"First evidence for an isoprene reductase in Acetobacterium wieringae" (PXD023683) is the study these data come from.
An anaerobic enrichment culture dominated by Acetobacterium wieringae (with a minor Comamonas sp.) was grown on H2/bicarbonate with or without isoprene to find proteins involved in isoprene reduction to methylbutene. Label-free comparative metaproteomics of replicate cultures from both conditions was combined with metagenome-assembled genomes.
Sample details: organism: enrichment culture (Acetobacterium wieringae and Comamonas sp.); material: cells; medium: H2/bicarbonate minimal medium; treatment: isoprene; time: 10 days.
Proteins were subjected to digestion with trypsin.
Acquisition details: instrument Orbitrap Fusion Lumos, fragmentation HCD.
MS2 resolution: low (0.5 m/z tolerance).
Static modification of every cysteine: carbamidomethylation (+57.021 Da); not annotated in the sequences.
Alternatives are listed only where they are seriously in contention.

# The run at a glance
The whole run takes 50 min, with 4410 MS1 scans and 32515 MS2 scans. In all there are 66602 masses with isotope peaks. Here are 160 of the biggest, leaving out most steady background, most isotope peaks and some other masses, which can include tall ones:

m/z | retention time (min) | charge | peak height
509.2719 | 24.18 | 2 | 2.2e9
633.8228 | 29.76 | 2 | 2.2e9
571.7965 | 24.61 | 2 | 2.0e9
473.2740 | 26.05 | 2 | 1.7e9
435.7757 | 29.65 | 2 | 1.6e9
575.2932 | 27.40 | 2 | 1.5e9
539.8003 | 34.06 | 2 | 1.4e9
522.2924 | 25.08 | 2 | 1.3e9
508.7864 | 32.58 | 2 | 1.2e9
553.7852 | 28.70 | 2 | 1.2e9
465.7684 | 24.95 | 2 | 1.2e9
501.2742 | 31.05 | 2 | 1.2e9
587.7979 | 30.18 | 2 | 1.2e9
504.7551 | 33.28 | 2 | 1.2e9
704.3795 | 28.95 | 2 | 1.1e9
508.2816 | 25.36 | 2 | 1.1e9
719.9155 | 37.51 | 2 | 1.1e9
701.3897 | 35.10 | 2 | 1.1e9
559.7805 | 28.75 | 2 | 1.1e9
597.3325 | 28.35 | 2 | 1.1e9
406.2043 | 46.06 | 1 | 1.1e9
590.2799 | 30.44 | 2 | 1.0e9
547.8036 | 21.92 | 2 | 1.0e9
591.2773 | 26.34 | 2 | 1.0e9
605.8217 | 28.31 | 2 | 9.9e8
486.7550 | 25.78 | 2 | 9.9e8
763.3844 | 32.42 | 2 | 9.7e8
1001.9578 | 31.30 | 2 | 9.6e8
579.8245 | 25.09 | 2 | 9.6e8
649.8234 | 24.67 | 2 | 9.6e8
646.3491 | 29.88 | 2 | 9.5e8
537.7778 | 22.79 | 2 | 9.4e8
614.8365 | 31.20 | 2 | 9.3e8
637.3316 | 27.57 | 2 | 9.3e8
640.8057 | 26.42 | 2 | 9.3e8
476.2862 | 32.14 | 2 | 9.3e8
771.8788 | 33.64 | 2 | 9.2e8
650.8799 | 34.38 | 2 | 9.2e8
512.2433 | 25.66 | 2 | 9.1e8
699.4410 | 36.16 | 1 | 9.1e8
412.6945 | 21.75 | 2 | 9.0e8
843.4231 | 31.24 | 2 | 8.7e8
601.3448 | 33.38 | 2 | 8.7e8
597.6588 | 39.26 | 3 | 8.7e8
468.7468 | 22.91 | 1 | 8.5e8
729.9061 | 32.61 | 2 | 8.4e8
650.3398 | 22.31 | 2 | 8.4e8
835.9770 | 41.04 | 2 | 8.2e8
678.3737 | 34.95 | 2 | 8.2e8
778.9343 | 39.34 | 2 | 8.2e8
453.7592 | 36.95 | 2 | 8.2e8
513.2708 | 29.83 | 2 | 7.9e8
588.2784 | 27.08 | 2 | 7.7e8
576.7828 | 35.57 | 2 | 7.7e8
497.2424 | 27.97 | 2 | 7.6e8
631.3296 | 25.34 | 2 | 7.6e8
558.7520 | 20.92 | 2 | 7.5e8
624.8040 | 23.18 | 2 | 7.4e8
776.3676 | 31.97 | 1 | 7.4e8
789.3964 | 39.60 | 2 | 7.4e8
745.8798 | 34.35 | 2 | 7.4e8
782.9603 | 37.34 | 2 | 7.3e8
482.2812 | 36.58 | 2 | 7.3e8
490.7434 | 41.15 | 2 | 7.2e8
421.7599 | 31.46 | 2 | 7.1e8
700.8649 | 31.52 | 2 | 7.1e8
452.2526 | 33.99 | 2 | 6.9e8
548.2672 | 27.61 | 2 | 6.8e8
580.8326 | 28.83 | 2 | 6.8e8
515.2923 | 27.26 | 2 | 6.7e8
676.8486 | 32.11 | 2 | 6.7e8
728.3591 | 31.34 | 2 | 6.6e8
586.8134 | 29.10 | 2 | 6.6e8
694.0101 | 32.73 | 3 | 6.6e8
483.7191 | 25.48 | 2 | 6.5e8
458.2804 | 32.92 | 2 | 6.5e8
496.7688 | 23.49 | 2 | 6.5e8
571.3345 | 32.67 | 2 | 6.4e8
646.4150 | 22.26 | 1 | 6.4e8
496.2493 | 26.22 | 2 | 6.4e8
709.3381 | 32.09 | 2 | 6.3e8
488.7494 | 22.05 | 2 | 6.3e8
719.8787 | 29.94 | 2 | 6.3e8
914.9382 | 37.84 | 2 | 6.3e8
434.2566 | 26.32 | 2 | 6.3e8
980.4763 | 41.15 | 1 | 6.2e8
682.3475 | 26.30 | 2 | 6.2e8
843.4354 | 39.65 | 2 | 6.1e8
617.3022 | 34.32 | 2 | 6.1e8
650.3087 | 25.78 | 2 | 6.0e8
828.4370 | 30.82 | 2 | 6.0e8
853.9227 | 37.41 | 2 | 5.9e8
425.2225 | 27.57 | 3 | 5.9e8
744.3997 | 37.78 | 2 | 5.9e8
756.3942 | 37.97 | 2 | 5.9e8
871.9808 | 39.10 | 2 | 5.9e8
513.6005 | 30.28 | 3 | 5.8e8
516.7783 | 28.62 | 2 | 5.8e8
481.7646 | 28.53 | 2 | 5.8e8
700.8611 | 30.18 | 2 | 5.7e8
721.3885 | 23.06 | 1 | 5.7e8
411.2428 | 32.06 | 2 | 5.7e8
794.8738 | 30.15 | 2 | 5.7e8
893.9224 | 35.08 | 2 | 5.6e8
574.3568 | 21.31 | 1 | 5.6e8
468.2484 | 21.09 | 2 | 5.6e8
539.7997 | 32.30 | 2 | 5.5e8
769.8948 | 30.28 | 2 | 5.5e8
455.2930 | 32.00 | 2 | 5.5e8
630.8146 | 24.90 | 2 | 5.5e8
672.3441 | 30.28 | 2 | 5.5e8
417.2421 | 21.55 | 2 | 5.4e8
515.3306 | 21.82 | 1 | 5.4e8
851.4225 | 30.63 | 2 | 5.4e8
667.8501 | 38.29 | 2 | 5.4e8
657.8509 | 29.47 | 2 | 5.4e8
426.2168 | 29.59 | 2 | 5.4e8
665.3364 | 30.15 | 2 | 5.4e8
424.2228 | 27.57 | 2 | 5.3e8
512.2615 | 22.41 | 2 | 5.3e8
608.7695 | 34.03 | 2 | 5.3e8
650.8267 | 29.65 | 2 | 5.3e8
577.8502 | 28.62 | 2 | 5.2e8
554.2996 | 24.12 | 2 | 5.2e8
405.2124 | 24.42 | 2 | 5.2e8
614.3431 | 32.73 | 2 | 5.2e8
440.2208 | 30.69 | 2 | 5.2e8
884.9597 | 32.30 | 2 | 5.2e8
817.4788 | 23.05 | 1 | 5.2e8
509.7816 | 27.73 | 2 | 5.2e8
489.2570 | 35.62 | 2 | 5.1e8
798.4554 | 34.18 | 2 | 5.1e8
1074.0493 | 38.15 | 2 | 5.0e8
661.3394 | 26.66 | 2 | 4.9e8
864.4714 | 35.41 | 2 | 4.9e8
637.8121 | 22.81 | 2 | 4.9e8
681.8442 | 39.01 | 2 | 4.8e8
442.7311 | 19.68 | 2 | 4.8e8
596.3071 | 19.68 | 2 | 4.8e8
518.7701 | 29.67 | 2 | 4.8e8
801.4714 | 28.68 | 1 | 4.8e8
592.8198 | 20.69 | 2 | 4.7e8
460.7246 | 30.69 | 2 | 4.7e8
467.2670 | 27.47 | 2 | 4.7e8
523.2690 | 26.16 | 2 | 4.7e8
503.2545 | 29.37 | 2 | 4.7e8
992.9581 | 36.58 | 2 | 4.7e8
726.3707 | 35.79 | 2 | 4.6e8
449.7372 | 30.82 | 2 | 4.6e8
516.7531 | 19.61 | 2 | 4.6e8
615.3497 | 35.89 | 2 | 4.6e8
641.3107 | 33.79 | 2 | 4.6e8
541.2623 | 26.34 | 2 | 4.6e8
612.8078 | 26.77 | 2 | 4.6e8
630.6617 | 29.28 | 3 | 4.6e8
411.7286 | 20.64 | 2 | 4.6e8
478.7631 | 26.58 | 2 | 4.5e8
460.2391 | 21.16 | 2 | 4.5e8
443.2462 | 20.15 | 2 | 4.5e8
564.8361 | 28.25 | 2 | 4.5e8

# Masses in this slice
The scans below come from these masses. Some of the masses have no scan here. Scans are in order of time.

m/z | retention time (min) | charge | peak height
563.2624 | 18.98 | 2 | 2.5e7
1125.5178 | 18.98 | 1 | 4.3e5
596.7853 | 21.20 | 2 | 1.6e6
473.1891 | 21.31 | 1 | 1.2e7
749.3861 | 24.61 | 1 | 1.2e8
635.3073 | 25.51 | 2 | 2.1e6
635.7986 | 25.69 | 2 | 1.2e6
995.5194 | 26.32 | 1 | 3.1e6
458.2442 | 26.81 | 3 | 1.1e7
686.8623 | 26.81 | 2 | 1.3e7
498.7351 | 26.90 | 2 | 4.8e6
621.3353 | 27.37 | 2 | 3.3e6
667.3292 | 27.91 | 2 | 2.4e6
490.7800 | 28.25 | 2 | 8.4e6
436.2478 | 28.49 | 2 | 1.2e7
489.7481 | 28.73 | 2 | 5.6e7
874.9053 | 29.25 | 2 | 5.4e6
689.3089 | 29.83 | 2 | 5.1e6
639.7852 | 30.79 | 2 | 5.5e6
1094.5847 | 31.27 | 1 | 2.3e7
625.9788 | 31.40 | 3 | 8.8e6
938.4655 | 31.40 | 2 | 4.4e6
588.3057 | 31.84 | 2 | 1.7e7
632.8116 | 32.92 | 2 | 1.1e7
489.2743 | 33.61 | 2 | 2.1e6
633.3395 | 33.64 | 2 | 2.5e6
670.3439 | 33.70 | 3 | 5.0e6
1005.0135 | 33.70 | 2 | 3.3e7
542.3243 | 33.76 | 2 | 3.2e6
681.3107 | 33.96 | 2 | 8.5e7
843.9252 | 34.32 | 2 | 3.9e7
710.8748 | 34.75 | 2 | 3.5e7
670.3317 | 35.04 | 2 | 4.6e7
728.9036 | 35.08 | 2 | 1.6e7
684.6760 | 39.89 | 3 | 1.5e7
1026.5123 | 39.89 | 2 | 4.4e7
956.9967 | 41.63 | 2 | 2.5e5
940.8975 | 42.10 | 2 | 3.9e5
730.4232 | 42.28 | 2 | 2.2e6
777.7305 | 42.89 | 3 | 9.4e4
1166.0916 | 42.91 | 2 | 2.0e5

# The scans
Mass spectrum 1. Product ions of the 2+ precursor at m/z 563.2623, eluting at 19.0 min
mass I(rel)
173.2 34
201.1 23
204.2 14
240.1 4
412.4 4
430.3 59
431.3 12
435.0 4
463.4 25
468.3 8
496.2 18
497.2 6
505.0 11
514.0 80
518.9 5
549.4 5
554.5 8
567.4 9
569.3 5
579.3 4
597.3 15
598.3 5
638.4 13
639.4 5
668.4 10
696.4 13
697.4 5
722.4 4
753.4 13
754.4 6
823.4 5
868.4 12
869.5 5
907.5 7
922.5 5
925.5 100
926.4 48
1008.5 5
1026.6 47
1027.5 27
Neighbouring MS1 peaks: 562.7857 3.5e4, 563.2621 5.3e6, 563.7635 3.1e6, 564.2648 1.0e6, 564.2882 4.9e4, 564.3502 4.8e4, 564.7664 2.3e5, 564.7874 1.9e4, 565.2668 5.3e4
Fragment matches:
y9 925.5
y10(2+) 514.0
y4 430.3
y9 isotope 926.4
y10 1026.6
a2 173.2
y10 isotope 1027.5
y9(2+) 463.4
b2 201.1
y2 204.2
b7 696.4
y7 753.4
y6 638.4
y4 isotope 431.3
y8 868.4
y10-H2O(2+) 505.0
a7 668.4
y5 567.4
prec-H2O(2+) 554.5
y9-H2O 907.5
y7 isotope 754.4
b7 isotope 697.4
y8 isotope 869.5
b9 922.5
y5-H2O 549.4
y10-H2O 1008.5
y6 isotope 639.4
y8(2+) 435.0
b3-H2O 240.1
y4-H2O 412.4
Plausible peptides:
- VTGDDAHPEGK - 99%

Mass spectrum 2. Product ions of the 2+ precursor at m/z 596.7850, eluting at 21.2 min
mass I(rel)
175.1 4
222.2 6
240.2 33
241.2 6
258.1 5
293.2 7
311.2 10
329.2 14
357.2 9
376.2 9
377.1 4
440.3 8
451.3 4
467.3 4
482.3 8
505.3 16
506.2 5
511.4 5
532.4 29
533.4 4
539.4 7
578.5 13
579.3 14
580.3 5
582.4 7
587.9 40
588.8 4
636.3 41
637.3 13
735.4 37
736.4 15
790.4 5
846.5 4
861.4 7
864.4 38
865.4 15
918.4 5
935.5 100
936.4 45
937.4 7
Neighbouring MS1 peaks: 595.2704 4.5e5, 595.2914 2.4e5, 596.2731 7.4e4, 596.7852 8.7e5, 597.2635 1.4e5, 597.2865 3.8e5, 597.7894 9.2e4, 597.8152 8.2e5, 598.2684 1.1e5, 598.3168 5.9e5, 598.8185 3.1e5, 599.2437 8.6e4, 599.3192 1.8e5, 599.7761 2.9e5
Fragment matches:
y8 935.5
y8 isotope 936.4
y5 636.3
prec-H2O(2+) 587.9
y7 864.4
y6 735.4
b2-H2O 240.2
y9(2+) 532.4
y4 505.3
y6 isotope 736.4
y7 isotope 865.4
b3 329.2
y5 isotope 637.3
b3-H2O 311.2
y3 376.2
b4-H2O 440.3
b5-H2O 539.4
b2 258.1
y4 isotope 506.2
y8-NH3 918.4
y7-H2O 846.5
y1 175.1
Plausible peptides:
- EKAEVMENSR - 99%

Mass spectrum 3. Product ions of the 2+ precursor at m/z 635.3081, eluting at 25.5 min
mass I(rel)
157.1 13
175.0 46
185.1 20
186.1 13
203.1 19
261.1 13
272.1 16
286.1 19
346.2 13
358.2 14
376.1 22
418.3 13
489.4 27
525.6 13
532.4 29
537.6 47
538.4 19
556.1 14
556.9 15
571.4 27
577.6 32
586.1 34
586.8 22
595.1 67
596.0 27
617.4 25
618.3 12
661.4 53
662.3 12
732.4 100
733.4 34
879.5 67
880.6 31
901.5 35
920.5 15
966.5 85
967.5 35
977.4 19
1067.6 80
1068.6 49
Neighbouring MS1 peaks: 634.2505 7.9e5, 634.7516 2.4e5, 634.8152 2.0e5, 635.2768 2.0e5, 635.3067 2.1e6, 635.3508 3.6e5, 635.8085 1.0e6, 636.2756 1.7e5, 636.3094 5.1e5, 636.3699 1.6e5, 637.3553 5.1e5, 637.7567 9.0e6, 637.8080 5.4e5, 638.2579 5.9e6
Fragment matches:
y7 732.4
y9 966.5
y10 1067.6
y8 879.5
y6 661.4
y10 isotope 1068.6
a2 or y1 175.0
y9 isotope 967.5
y7 isotope 733.4
y8 isotope 880.6
y5 532.4
b2-H2O 185.1
b3-H2O 286.1
b2 203.1
y10-H2O(2+) 525.6
y1-H2O 157.1
y4 418.3
y6 isotope 662.3
Plausible peptides:
- TTTSFAENGSVR - 99%

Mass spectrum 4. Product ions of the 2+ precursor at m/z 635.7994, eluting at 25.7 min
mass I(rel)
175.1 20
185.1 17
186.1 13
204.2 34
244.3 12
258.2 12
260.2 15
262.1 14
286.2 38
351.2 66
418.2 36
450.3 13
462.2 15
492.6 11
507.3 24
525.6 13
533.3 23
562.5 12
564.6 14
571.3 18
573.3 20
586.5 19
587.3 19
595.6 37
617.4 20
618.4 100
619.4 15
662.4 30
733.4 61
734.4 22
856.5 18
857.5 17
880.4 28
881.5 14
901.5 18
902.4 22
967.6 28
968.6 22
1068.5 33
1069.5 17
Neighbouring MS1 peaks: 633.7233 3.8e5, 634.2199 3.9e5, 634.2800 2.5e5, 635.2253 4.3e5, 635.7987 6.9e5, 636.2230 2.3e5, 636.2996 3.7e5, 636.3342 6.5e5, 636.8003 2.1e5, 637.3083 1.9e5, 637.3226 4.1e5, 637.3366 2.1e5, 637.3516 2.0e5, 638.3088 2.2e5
Fragment matches:
y7 733.4
b3-H2O 286.2
y4 418.2
y10 1068.5
y6 662.4
y8 880.4
y9 967.6
y5 533.3
y7 isotope 734.4
y9 isotope 968.6
y1 or a2 175.1
y10 isotope 1069.5
b2-H2O 185.1
y8 isotope 881.5
Plausible peptides:
- TTTSFAEN[Deamidated]GSVR - 99%

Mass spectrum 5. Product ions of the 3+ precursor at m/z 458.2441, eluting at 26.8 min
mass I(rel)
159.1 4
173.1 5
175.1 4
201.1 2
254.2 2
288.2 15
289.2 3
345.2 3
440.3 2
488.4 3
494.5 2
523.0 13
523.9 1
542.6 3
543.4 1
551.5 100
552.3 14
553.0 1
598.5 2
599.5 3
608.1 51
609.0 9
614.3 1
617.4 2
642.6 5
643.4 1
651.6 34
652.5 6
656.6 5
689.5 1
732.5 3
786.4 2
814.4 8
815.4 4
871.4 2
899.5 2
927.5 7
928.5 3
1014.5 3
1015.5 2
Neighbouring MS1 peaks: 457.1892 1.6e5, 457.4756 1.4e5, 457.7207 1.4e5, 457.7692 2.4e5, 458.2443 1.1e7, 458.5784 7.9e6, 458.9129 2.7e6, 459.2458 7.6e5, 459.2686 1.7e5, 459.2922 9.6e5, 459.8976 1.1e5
Fragment matches:
y10(2+) 551.5
y11(2+) 608.1
y12(2+) 651.6
y2 288.2
y9(2+) 523.0
b2 159.1
y1 175.1
y6 732.5
y4 488.4
b3-H2O 254.2
y5 617.4
Plausible peptides:
- ASLGGVRDEAEIR - 99%

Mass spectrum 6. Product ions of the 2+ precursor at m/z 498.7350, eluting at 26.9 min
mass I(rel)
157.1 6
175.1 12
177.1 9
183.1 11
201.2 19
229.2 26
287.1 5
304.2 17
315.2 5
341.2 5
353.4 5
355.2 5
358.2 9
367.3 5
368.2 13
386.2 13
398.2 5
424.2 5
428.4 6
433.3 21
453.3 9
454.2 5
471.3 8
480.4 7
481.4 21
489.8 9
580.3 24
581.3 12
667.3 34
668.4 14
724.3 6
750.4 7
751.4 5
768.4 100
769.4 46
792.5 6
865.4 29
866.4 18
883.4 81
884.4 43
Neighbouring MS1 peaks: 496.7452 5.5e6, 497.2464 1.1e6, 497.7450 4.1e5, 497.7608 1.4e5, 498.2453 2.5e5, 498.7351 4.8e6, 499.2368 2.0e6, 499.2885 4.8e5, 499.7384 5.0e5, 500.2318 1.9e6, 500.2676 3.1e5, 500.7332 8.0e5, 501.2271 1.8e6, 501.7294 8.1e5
Fragment matches:
y6 768.4
y7 883.4
y6 isotope 769.4
y7 isotope 884.4
y5 667.3
y7-H2O 865.4
b2 229.2
y4 580.3
y3 433.3
a2 201.2
y2 304.2
y5 isotope 668.4
y4 isotope 581.3
y1 175.1
prec-H2O(2+) 489.8
y6-H2O 750.4
y1-H2O 157.1
y2-NH3 287.1
Plausible peptides:
- IDTSFEER - 99%

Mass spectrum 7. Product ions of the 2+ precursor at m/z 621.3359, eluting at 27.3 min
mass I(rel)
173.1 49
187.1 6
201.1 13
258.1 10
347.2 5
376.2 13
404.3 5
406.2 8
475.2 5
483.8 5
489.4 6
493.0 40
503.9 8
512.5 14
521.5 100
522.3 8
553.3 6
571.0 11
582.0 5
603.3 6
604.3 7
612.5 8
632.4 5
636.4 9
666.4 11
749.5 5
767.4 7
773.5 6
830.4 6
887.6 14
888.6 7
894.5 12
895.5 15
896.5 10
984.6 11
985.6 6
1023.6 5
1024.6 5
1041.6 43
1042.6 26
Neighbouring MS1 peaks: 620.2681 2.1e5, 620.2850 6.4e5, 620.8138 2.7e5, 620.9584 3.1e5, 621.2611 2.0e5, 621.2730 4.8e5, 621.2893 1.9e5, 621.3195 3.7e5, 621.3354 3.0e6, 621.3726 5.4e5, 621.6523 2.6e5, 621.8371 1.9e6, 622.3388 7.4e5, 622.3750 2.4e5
Fragment matches:
y10(2+) 521.5
a2 173.1
y10 1041.6
y9(2+) 493.0
y10 isotope 1042.6
y8 887.6
y10-H2O(2+) 512.5
b2 201.1
y3 376.2
y9 984.6
y11(2+) 571.0
b3 258.1
y5 636.4
prec-H2O(2+) 612.5
y8 isotope 888.6
y9 isotope 985.6
y6 773.5
y4 489.4
y7 830.4
y10-NH3 1024.6
y10-H2O 1023.6
y9-H2O(2+) 483.8
Plausible peptides:
- TVGPGGHFLTQK - 99%

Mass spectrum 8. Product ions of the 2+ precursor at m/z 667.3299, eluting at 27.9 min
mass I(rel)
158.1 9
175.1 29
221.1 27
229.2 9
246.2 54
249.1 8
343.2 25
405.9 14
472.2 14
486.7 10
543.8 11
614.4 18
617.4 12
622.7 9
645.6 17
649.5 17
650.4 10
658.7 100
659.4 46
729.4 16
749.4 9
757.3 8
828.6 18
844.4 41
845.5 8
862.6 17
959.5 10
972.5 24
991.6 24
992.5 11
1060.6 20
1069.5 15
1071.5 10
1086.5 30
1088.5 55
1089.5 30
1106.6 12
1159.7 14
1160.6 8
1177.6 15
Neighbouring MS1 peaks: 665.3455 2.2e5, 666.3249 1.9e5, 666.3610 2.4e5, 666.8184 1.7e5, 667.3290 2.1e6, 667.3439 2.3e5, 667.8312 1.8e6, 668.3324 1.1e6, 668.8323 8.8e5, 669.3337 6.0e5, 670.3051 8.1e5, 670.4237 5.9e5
Fragment matches:
prec-H2O(2+) 658.7
b10 1088.5
y2 246.2
b10 isotope 1089.5
y1 175.1
b3 343.2
y9 991.6
a10 1060.6
b8 828.6
y8 862.6
a7 729.4
y11 1177.6
b4 472.2
y10 1106.6
y9 isotope 992.5
b9 959.5
b10-NH3 1071.5
y7 749.4
y2-NH3 229.2
y1-NH3 158.1
Plausible peptides:
- RADELATAMEAR - 99%

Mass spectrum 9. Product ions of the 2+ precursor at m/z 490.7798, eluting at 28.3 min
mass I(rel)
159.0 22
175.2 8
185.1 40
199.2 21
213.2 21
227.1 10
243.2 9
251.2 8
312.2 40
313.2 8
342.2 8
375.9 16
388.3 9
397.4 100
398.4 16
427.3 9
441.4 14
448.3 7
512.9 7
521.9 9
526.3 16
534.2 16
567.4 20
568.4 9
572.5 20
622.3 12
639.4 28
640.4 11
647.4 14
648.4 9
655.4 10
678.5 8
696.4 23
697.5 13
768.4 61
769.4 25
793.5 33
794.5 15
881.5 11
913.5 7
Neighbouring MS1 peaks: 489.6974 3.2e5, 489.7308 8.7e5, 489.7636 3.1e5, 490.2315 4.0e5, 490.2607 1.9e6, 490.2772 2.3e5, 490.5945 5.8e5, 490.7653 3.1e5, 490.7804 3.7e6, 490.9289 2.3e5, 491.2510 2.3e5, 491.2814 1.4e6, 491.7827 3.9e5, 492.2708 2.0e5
Fragment matches:
y6 768.4
y2 312.2
a2 185.1
y5 639.4
y6 isotope 769.4
b2 213.2
y4 526.3
y7(2+) 441.4
y7 881.5
y5 isotope 640.4
y3 427.3
y1 175.2
b3 342.2
Plausible peptides:
- VLELVDHR - 99%

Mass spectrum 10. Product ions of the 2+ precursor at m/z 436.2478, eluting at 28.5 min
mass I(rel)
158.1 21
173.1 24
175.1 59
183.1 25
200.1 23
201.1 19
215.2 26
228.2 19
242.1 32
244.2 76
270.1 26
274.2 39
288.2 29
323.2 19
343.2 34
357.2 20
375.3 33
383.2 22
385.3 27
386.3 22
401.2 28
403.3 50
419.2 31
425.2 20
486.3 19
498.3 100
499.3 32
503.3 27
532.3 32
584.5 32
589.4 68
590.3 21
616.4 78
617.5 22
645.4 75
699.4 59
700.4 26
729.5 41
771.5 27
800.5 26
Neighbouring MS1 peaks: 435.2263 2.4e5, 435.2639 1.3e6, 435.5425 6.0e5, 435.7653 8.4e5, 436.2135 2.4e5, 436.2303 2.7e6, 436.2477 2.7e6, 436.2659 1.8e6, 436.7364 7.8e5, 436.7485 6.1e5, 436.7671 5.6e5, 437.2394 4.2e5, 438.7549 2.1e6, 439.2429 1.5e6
Fragment matches:
y2 244.2
y6 699.4
y5 584.5
b3 288.2
b4 401.2
y6 isotope 700.4
b3-H2O 270.1
y7 800.5
b2 173.1
b4-H2O 383.2
y3 357.2
Plausible peptides:
- ATDLNLPK - 99%

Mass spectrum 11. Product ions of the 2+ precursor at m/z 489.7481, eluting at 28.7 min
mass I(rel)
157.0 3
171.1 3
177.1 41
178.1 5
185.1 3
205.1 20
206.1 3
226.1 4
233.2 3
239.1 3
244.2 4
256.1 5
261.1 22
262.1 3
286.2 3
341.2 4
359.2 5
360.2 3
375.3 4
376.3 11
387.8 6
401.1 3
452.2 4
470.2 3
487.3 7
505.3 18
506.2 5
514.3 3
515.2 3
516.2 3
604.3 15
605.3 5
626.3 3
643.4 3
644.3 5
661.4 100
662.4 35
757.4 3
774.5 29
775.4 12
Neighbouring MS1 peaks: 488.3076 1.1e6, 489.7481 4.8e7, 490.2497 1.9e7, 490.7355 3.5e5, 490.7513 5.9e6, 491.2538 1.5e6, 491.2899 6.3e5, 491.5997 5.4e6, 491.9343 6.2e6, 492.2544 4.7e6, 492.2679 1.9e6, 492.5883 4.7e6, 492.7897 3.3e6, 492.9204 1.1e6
Fragment matches:
y6 661.4
a2 177.1
y6 isotope 662.4
y7 774.5
y2 261.1
b2 205.1
y4 505.3
y5 604.3
y7 isotope 775.4
y3 376.3
y4-H2O 487.3
y7(2+) 387.8
y4 isotope 506.2
y3-NH3 359.2
y6-NH3 644.3
y5 isotope 605.3
b4 375.3
y6-H2O 643.4
y7-NH3 757.4
Plausible peptides:
- GFIGVEDNK - 99%

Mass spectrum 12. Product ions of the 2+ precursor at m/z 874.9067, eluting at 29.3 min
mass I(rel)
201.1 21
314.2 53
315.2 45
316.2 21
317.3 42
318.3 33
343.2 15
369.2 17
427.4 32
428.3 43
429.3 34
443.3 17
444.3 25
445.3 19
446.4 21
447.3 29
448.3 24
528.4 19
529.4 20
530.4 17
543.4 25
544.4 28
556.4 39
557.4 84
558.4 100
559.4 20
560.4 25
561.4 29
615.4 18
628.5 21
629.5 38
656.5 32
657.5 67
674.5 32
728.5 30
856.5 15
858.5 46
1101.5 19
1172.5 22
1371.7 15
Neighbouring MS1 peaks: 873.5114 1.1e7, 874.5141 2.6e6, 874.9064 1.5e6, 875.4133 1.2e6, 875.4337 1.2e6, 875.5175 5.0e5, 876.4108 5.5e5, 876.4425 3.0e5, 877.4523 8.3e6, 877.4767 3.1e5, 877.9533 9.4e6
Fragment matches:
y7 858.5
b5-NH3 560.4
y10 1172.5
y9 or b10 1101.5
y12 1371.7
Plausible peptides:
- YTIAQANEPLDENN[Deamidated]R - 20%
- YTIAQANEPLDEN[Deamidated]NR - 10%
The doubt is over which residue is modified.

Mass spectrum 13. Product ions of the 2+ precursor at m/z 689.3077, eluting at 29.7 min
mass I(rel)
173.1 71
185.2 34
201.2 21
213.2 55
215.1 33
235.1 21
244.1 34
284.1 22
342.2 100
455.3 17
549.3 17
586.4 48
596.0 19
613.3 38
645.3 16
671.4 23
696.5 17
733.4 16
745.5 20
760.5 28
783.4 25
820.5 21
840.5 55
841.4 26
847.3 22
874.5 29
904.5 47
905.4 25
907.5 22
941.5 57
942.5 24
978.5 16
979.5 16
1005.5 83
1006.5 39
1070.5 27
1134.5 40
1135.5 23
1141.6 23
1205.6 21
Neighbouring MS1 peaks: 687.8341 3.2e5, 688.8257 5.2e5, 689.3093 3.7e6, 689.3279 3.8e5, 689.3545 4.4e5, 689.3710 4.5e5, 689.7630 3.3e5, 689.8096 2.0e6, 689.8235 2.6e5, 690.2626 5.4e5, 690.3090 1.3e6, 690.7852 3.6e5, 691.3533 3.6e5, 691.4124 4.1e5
Fragment matches:
y9 1005.5
b2 173.1
y8 904.5
y10 1134.5
y9 isotope 1006.5
y5 613.3
b3 244.1
y6 760.5
y8 isotope 905.4
y10 isotope 1135.5
y7 847.3
y11 1205.6
Plausible peptides:
- TAAETGSFGSM[Oxidation]FR - 99%

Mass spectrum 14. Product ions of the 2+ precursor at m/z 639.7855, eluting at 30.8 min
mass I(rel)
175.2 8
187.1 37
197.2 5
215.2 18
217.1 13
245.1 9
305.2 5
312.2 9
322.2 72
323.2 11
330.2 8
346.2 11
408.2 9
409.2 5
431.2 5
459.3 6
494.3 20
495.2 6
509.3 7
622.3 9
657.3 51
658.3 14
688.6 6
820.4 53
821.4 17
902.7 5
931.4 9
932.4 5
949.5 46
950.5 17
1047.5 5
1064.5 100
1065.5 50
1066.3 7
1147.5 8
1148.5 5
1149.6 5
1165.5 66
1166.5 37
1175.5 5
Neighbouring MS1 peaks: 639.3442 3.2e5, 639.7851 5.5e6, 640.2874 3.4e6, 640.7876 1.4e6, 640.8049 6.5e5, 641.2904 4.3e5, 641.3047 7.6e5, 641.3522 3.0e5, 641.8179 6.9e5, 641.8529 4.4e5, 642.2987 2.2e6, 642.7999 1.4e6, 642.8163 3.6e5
Fragment matches:
y8 1064.5
y2 322.2
y9 1165.5
y6 820.4
y5 657.3
y8 isotope 1065.5
y7 949.5
a2 187.1
y9 isotope 1166.5
y4 494.3
b2 215.2
y7 isotope 950.5
y6 isotope 821.4
y5 isotope 658.3
b5 622.3
b3-H2O 312.2
y7-H2O 931.4
y1 175.2
y9-H2O 1147.5
b3 330.2
y4 isotope 495.2
b4 459.3
y8-NH3 1047.5
y2-NH3 305.2
b2-H2O 197.2
a4 431.2
Plausible peptides:
- ITDEYYGDFR - 99%

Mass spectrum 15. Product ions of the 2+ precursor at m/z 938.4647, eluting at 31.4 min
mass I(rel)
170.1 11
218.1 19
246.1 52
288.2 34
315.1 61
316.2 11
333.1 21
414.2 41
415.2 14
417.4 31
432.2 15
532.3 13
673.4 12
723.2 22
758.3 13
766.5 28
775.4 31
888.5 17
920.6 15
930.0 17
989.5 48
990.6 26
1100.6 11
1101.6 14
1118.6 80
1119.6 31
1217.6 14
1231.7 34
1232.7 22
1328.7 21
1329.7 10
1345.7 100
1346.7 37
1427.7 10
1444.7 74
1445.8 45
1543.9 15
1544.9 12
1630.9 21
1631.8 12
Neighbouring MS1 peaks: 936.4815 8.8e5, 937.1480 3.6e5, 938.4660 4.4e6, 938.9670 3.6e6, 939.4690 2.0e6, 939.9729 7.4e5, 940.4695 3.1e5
Fragment matches:
y11 1345.7
y9 1118.6
y12 1444.7
b3-H2O 315.1
b2 246.1
y8 989.5
y12 isotope 1445.8
b4-H2O 414.2
y11 isotope 1346.7
y10 1231.7
y3 417.4
y9 isotope 1119.6
y6 775.4
y8 isotope 990.6
y10 isotope 1232.7
y12(2+) 723.2
y11-NH3 1328.7
y14 1630.9
b3 333.1
a2 218.1
y7 888.5
b4 432.2
y13 1543.9
b10 1101.6
b7 or y6-NH3 758.3
y4 532.3
y14 isotope 1631.8
y11(2+) 673.4
y13 isotope 1544.9
y9-H2O 1100.6
y12-NH3 1427.7
y11-NH3 isotope 1329.7
Plausible peptides:
- NMSVVNIETINEDNRK - 99%

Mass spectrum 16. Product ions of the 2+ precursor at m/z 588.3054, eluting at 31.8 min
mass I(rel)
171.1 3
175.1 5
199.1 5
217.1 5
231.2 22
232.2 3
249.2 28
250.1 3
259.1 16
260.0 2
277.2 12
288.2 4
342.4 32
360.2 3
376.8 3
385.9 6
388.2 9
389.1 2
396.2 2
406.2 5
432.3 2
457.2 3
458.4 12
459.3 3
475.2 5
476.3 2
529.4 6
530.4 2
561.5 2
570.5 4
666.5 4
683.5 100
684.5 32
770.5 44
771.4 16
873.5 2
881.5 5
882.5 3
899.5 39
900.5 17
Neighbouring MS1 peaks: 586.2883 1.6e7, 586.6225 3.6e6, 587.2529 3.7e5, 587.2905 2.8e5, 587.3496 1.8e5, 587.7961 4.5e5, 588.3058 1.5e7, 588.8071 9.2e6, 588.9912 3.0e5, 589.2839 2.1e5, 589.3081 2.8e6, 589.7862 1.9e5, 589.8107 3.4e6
Fragment matches:
y7 683.5
y8 770.5
y9 899.5
y7 isotope 684.5
y7(2+) 342.4
a2 249.2
y9 isotope 900.5
b2-H2O 259.1
y8 isotope 771.4
y4 458.4
b2 277.2
b3-H2O 388.2
y8(2+) 385.9
y5 529.4
y9-H2O 881.5
y1 175.1
b3 406.2
b4-H2O 475.2
y2 288.2
y7-NH3 666.5
y4 isotope 459.3
y8-H2O(2+) 376.8
b3-H2O isotope 389.1
y5 isotope 530.4
Plausible peptides:
- EFESPGAGIIR - 99%

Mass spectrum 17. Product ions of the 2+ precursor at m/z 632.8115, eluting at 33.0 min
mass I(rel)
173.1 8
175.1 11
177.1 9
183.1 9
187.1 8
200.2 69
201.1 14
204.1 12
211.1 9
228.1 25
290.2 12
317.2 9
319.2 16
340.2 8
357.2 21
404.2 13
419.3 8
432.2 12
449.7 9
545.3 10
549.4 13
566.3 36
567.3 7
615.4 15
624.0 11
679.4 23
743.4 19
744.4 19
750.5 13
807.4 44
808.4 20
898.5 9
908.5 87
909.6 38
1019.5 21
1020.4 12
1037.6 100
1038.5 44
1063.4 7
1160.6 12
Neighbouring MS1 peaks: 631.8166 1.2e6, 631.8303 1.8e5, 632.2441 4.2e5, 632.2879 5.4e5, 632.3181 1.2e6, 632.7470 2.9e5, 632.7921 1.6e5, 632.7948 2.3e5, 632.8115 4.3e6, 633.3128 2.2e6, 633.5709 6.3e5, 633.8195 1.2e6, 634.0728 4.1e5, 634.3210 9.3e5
Fragment matches:
y9 1037.6
y8 908.5
a2 200.2
y7 807.4
y9 isotope 1038.5
y8 isotope 909.6
y4 566.3
b2 228.1
y5 679.4
b3 357.2
y9-H2O 1019.5
y7 isotope 808.4
y7(2+) 404.2
y6 750.5
y4-NH3 549.4
y2 290.2
y9-H2O isotope 1020.4
y1 175.1
prec-H2O(2+) 624.0
b2-NH3 211.1
y3 419.3
y4 isotope 567.3
Plausible peptides:
- NLETGAIFEDR - 99%

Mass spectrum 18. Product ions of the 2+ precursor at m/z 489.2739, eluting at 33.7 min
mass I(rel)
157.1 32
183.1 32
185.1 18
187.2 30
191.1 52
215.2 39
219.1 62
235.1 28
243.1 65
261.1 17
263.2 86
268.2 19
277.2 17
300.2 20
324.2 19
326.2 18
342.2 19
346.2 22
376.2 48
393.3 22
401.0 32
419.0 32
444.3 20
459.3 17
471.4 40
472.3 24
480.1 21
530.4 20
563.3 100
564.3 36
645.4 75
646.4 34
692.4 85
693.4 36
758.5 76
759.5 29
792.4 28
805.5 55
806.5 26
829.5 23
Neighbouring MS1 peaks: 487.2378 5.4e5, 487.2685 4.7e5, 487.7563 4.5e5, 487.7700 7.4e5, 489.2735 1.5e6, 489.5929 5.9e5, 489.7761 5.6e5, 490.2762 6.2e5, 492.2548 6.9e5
Fragment matches:
y5 563.3
y6 692.4
y7 805.5
y6 isotope 693.4
y5 isotope 564.3
y1-H2O 157.1
y7 isotope 806.5
y3 393.3
prec-H2O(2+) 480.1
a5 444.3
b3-H2O 268.2
Plausible peptides:
- ATLEGIAFR - 90%

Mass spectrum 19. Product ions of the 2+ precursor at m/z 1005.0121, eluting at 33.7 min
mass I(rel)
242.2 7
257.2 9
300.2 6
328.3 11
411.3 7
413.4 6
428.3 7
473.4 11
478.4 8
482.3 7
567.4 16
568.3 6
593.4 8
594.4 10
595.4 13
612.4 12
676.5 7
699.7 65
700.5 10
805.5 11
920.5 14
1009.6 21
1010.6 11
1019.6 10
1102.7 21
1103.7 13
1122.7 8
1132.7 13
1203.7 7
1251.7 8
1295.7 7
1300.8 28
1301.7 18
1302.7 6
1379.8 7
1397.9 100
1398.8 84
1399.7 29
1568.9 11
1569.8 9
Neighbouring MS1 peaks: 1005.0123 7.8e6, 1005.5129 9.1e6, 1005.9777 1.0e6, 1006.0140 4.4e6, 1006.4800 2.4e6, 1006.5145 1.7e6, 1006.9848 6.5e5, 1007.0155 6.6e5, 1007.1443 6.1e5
Fragment matches:
y13 1397.9
y13 isotope 1398.8
y13(2+) 699.7
y12 1300.8
y12 isotope 1301.7
y8 920.5
b8-NH3 595.4
y10 1132.7
b8 612.4
y7 805.5
y15 1568.9
b8-H2O 594.4
y9 1019.6
y15 isotope 1569.8
y11-H2O(2+) 593.4
b3 242.2
y11 1203.7
y13-H2O 1379.8
y6 676.5
a6 413.4
Plausible peptides:
- AIGAGAGNPPALVDETADIEK - 99%

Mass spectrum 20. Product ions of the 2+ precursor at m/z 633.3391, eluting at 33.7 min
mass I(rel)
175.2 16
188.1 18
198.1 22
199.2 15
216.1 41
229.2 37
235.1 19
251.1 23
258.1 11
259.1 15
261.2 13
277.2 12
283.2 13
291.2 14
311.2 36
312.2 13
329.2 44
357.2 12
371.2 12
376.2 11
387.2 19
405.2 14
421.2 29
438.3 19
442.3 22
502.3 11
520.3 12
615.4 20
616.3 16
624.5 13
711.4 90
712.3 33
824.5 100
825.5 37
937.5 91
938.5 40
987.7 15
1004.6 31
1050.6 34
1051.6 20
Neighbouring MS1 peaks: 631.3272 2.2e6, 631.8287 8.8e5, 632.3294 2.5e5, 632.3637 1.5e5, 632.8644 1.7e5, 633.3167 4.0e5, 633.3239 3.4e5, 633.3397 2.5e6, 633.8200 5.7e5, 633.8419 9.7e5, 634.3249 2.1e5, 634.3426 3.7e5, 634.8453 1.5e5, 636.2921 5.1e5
Fragment matches:
y8 824.5
y9 937.5
y7 711.4
b3 329.2
b2 216.1
y9 isotope 938.5
y8 isotope 825.5
b3-H2O 311.2
y10 1050.6
y7 isotope 712.3
y4-NH3 421.2
b2-H2O 198.1
b4 442.3
y10 isotope 1051.6
y4 438.3
a2 188.1
y3 291.2
prec-H2O(2+) 624.5
Plausible peptides:
- NTIIIGTDFSGK - 99%

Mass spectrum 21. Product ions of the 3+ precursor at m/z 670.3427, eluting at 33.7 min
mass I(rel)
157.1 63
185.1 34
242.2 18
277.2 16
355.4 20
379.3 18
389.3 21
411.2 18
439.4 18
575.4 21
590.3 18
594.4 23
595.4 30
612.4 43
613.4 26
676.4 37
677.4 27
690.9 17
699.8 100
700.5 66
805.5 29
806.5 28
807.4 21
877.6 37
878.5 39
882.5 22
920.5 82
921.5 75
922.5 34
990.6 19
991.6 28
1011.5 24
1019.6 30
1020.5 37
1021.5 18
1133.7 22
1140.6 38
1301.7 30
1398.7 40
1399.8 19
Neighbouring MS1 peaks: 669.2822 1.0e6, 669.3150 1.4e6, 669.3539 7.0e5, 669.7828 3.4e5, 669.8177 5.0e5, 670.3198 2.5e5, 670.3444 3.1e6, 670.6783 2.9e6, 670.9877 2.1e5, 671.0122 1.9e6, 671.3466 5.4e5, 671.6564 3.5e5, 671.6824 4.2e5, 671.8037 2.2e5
Same neutral mass as scan 19, in a different charge state and at about the same time. Recurring here: scan 19's b3, b8, y6, y7, y8, y9 and y13(2+).
Fragment matches:
y13(2+) 699.8
y8 920.5
a2 157.1
b8 612.4
b11 877.6
y6 676.4
b2 185.1
b8-NH3 595.4
y9 1019.6
y7 805.5
y3 389.3
y5 575.4
b9(2+) 355.4
b12 990.6
b11(2+) 439.4
b3 242.2
Plausible peptides:
- AIGAGAGNPPALVDETADIEK - 99%

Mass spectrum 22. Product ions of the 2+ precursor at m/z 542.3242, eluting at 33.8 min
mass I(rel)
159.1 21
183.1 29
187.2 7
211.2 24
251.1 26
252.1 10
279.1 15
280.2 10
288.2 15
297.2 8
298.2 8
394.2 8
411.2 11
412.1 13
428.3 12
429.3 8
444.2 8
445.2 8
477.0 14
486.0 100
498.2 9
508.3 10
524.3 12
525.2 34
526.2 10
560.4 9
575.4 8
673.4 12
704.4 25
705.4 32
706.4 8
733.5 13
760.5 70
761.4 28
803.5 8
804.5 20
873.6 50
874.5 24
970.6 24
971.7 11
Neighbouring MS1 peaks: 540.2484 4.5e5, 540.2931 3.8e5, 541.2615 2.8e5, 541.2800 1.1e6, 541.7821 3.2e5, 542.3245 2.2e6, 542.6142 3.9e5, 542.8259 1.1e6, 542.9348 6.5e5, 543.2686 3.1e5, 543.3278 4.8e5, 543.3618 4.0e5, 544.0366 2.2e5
Fragment matches:
y9(2+) 486.0
y7 760.5
y8 873.6
a2 183.1
y7 isotope 761.4
y8 isotope 874.5
y9 970.6
b2 211.2
y6 673.4
y4-NH3 or y8-H2O(2+) 428.3
b5 524.3
y9 isotope 971.7
b4 411.2
y5 560.4
y4 445.2
b4-NH3 394.2
Plausible peptides:
- LPLSLDQAVK - 99%

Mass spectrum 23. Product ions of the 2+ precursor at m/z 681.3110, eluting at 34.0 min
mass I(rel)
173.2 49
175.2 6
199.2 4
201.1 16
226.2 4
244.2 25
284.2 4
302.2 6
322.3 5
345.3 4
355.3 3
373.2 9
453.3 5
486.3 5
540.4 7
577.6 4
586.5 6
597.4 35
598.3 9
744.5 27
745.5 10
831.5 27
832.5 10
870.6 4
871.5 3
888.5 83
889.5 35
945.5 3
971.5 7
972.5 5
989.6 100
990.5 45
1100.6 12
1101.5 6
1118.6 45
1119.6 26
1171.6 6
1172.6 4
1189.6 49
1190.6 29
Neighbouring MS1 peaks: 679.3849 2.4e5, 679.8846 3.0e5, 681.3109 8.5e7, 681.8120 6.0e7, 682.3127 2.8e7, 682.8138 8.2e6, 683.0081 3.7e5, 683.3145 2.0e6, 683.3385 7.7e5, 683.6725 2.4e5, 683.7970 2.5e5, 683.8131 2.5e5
Relative to scan 13, the neutral mass is about 15.99 Da lighter. Recurring here: that scan's b2 and b3. Shifted by that mass: scan 13's y5 to 597.4, y6 to 744.5, y7 to 831.5, y8 to 888.5, y9 to 989.6.
Fragment matches:
y9 989.6
y8 888.5
b2 173.2
y11 1189.6
y10 1118.6
y9 isotope 990.5
y8 isotope 889.5
y5 597.4
y11 isotope 1190.6
y7 831.5
y6 744.5
y10 isotope 1119.6
b3 244.2
y10-H2O 1100.6
y7 isotope 832.5
y6 isotope 745.5
b4 373.2
y5 isotope 598.3
y4 540.4
y9-H2O 971.5
y11-H2O 1171.6
y1 175.2
y11-H2O(2+) 586.5
y3 453.3
y9-H2O(2+) 486.3
y2 322.3
a4 345.3
b3-H2O 226.2
y8-H2O 870.6
b4-H2O 355.3
Plausible peptides:
- TAAETGSFGSMFR - 99%

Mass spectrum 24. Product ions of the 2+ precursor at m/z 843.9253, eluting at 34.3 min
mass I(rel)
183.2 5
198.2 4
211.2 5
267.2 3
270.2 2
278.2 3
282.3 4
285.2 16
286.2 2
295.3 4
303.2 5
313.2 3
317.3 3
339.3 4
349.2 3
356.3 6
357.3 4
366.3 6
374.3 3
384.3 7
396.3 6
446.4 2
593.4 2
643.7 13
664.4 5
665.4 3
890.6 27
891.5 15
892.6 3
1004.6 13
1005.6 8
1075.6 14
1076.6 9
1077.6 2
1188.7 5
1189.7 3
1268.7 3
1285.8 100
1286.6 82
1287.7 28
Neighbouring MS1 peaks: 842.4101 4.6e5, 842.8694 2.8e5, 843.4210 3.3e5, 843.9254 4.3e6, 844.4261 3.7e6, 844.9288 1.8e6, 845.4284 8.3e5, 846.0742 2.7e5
Fragment matches:
y12 1285.8
y12 isotope 1286.6
y8 890.6
b4-H2O 285.2
y8 isotope 891.5
y10 1075.6
y12(2+) 643.7
y9 1004.6
b5-H2O 384.3
y6 664.4
y11 1188.7
b4 303.2
b3-H2O 198.2
a5 374.3
y11 isotope 1189.7
y3 317.3
y12-NH3 1268.7
y5 593.4
y4 446.4
Plausible peptides:
- GSASVPLANPEAFEAAR - 99%

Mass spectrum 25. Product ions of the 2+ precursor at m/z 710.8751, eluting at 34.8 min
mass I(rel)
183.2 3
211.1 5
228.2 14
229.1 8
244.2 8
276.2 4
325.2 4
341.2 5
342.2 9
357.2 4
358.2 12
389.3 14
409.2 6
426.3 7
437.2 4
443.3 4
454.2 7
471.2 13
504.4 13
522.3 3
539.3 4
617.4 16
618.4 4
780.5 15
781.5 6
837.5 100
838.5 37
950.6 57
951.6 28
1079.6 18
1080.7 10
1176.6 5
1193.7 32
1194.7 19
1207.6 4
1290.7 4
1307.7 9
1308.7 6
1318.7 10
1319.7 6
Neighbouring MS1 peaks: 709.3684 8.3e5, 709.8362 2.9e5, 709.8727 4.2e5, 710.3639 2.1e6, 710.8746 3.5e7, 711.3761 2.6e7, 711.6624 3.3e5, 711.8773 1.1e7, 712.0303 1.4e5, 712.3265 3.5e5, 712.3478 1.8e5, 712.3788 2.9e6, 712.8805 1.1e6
Fragment matches:
y7 837.5
y8 950.6
y7 isotope 838.5
y10 1193.7
y8 isotope 951.6
y10 isotope 1194.7
y9 1079.6
y5 617.4
y6 780.5
y3 389.3
b2 228.2
y4 504.4
b4 471.2
y9 isotope 1080.7
b3 342.2
y11 1307.7
b4-NH3 454.2
y6 isotope 781.5
y11 isotope 1308.7
y10-NH3 1176.6
b2-NH3 211.1
y2 276.2
y11-NH3 1290.7
b3-NH3 325.2
a4 443.3
y5 isotope 618.4
Plausible peptides:
- INNELGYIDITR - 99%

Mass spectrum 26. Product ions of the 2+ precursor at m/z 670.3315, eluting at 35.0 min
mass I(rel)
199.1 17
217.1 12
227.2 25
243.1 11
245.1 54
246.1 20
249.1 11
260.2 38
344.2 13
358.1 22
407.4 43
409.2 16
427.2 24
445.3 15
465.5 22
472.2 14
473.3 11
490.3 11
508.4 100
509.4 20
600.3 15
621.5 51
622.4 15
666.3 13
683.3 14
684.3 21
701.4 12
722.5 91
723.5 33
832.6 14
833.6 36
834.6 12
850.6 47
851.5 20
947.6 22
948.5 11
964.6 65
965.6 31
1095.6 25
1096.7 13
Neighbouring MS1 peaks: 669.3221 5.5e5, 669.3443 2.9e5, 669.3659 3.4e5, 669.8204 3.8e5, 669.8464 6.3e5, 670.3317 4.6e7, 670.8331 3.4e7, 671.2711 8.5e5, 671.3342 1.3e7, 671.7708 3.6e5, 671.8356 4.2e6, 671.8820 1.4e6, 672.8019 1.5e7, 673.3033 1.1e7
Fragment matches:
y4 508.4
y6 722.5
y8 964.6
b2 245.1
y5 621.5
y7 850.6
y3 407.4
y2 260.2
y7-NH3 833.6
y6 isotope 723.5
y8 isotope 965.6
b2-H2O 227.2
y9 1095.6
y8-NH3 947.6
b3-H2O 358.1
y7 isotope 851.5
y4 isotope 509.4
b5-H2O 600.3
y5 isotope 622.4
b4-H2O 472.2
y7-H2O 832.6
y9 isotope 1096.7
y7-NH3 isotope 834.6
a2 217.1
b6-H2O 701.4
y8-NH3 isotope 948.5
b4 490.3
Plausible peptides:
- EDMNQTITFLK - 99%

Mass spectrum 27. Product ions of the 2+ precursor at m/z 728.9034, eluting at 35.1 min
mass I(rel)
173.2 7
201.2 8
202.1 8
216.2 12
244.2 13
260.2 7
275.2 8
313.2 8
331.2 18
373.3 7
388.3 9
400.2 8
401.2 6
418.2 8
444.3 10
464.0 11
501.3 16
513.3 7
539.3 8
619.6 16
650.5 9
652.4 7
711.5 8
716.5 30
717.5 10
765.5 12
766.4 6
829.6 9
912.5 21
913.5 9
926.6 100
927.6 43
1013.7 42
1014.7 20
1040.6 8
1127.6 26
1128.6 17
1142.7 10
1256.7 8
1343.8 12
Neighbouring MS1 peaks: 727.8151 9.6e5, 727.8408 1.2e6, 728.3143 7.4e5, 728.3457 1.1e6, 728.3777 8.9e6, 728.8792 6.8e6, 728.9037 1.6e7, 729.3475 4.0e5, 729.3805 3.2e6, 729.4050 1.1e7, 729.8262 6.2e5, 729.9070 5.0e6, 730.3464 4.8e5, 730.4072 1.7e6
Fragment matches:
y10 926.6
y10 isotope 927.6
y11 1013.7
y8 716.5
y11 isotope 1014.7
y5 501.3
y14 1343.8
y10(2+) 464.0
b4 444.3
y12 1142.7
y8 isotope 717.5
y4 388.3
y9 829.6
b2 201.2
y13 1256.7
y3 275.2
b5-H2O 513.3
a2 173.2
Plausible peptides:
- ISNESPIGSALLGAK - 99%

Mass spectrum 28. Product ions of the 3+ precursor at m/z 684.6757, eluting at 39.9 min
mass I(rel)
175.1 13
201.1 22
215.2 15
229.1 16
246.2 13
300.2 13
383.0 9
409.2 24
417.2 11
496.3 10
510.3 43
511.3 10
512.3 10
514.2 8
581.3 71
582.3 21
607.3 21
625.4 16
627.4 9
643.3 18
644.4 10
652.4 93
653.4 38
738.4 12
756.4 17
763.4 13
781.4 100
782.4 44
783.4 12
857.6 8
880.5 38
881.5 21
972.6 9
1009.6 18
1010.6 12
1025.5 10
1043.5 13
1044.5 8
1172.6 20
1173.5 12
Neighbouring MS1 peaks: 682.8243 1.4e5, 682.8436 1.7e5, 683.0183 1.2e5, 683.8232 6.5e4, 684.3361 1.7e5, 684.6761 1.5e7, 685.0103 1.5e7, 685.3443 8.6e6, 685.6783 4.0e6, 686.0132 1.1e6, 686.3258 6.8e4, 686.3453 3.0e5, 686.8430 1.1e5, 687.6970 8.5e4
Fragment matches:
y7 781.4
y6 652.4
y5 581.3
y7 isotope 782.4
y4 510.3
y8 880.5
y6 isotope 653.4
y3 409.2
y5 isotope 582.3
y8 isotope 881.5
b11 1172.6
y9 1009.6
b6 643.3
b7 756.4
y2-NH3 229.1
b6-H2O 625.4
a2 215.2
b10 1043.5
y1 175.1
b3 300.2
y2 246.2
y9 isotope 1010.6
b7-H2O 738.4
b11 isotope 1173.5
b10-H2O 1025.5
y4 isotope 511.3
b5-H2O or y9-H2O(2+) 496.3
b12-H2O(2+) 627.4
b9 972.6
b5 514.2
b8 857.6
b10 isotope 1044.5
Plausible peptides:
- ELGLTEITDAEVEAATYAR - 99%

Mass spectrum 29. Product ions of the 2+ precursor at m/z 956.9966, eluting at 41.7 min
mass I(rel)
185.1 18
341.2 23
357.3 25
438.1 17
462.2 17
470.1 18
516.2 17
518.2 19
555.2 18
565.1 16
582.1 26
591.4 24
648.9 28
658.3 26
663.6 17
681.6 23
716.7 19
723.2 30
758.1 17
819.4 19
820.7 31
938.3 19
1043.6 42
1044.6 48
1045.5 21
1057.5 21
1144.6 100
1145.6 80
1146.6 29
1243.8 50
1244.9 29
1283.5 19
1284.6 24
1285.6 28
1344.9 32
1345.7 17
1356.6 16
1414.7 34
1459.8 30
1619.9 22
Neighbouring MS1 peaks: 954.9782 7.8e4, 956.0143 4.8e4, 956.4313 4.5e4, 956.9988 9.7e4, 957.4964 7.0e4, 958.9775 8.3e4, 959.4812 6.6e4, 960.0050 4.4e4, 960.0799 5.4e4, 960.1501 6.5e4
Fragment matches:
y10 1144.6
y10 isotope 1145.6
y12 1344.9
y13 1459.8
b13 1284.6
b4 341.2
y9 1057.5
y4 516.2
y12 isotope 1345.7
Plausible peptides:
- PAGDIDSLSADEIIEIVR - 90%

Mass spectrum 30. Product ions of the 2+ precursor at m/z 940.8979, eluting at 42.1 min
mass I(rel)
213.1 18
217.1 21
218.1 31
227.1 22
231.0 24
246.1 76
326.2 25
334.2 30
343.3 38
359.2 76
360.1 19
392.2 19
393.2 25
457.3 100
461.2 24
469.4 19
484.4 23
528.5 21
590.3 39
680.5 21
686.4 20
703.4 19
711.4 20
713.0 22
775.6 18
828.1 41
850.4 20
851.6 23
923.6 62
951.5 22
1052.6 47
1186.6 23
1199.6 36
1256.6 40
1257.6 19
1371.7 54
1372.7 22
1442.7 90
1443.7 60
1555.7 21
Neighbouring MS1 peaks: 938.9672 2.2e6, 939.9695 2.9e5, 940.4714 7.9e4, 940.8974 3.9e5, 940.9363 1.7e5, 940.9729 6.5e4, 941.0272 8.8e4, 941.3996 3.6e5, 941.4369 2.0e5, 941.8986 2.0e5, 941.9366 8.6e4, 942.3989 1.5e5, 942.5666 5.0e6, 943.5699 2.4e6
Fragment matches: no ion series assigned
Plausible peptides: unassigned

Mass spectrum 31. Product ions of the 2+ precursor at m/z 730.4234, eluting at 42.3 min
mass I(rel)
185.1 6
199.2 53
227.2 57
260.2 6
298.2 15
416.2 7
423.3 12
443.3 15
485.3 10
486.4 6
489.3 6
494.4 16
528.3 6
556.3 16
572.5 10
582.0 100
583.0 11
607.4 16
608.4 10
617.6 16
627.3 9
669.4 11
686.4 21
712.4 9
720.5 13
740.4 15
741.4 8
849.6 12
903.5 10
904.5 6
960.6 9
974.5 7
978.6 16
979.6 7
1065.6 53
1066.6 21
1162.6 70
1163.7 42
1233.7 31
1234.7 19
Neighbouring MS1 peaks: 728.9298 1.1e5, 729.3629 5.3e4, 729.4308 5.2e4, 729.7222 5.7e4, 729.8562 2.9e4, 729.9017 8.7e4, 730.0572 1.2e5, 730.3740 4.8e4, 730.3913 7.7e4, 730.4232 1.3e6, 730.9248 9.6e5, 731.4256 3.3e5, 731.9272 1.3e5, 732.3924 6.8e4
Fragment matches:
y10(2+) 582.0
y10 1162.6
b2 227.2
a2 199.2
y9 1065.6
y10 isotope 1163.7
y11 1233.7
y9 isotope 1066.6
y11 isotope 1234.7
y4 494.4
y8 978.6
y11(2+) 617.6
y5 607.4
b7 740.4
b3 298.2
y6 720.5
y3 423.3
y7 849.6
a7 712.4
y8-H2O 960.6
b7 isotope 741.4
y8 isotope 979.6
y7-H2O(2+) 416.2
y2 260.2
Plausible peptides:
- LLAPSEEILAYLK - 99%

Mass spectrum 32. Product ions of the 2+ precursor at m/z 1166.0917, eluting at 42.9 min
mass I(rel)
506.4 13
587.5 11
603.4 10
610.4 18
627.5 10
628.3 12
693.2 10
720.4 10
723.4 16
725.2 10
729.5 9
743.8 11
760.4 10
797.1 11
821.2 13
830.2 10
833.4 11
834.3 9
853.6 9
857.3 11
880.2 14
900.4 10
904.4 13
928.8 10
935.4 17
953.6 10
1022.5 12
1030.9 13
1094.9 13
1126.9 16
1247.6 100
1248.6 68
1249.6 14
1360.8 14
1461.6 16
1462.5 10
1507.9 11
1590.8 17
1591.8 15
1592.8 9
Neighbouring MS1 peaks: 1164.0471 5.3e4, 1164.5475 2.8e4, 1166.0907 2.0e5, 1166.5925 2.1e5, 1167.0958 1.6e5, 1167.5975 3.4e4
Fragment matches:
y12 1247.6
y12 isotope 1248.6
b6-H2O 610.4
y15 1590.8
y14 1461.6
b7-H2O 723.4
y15 isotope 1591.8
y13 1360.8
y5 506.4
y9 904.4
b6 628.3
y8 833.4
b9-H2O 953.6
y14 isotope 1462.5
y7 720.4
b8-NH3 853.6
Plausible peptides:
- EGLLNTIETIPMDAIDVSGQSK - 90%

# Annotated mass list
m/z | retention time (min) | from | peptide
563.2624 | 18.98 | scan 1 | VTGDDAHPEGK
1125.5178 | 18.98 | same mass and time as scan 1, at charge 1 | VTGDDAHPEGK
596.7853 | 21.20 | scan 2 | EKAEVMENSR
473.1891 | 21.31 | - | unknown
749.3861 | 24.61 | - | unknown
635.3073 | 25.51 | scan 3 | TTTSFAENGSVR
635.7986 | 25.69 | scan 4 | TTTSFAEN[Deamidated]GSVR
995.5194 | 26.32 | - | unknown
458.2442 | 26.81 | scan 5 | ASLGGVRDEAEIR
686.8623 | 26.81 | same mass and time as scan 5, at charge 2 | ASLGGVRDEAEIR
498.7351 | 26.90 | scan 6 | IDTSFEER
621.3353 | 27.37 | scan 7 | TVGPGGHFLTQK
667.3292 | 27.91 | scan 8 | RADELATAMEAR
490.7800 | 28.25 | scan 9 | VLELVDHR
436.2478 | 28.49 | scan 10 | ATDLNLPK
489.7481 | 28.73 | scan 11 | GFIGVEDNK
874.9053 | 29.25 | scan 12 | YTIAQANEPLDENN[Deamidated]R (only a guess)
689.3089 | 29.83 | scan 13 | TAAETGSFGSM[Oxidation]FR
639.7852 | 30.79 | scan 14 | ITDEYYGDFR
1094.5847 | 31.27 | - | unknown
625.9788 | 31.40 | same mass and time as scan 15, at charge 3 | NMSVVNIETINEDNRK
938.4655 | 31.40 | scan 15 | NMSVVNIETINEDNRK
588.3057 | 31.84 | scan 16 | EFESPGAGIIR
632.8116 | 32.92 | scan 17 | NLETGAIFEDR
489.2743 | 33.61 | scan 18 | ATLEGIAFR
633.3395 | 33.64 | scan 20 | NTIIIGTDFSGK
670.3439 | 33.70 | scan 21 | AIGAGAGNPPALVDETADIEK
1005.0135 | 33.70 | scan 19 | AIGAGAGNPPALVDETADIEK
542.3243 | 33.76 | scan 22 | LPLSLDQAVK
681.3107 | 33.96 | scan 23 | TAAETGSFGSMFR
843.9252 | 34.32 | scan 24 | GSASVPLANPEAFEAAR
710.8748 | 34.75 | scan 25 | INNELGYIDITR
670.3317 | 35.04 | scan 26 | EDMNQTITFLK
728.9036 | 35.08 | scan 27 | ISNESPIGSALLGAK
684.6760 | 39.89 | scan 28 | ELGLTEITDAEVEAATYAR
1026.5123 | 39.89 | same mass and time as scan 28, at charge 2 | ELGLTEITDAEVEAATYAR
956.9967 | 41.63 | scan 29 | PAGDIDSLSADEIIEIVR
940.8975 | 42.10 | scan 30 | unknown
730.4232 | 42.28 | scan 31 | LLAPSEEILAYLK
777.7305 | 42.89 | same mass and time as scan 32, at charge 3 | EGLLNTIETIPMDAIDVSGQSK
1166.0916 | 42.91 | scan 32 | EGLLNTIETIPMDAIDVSGQSK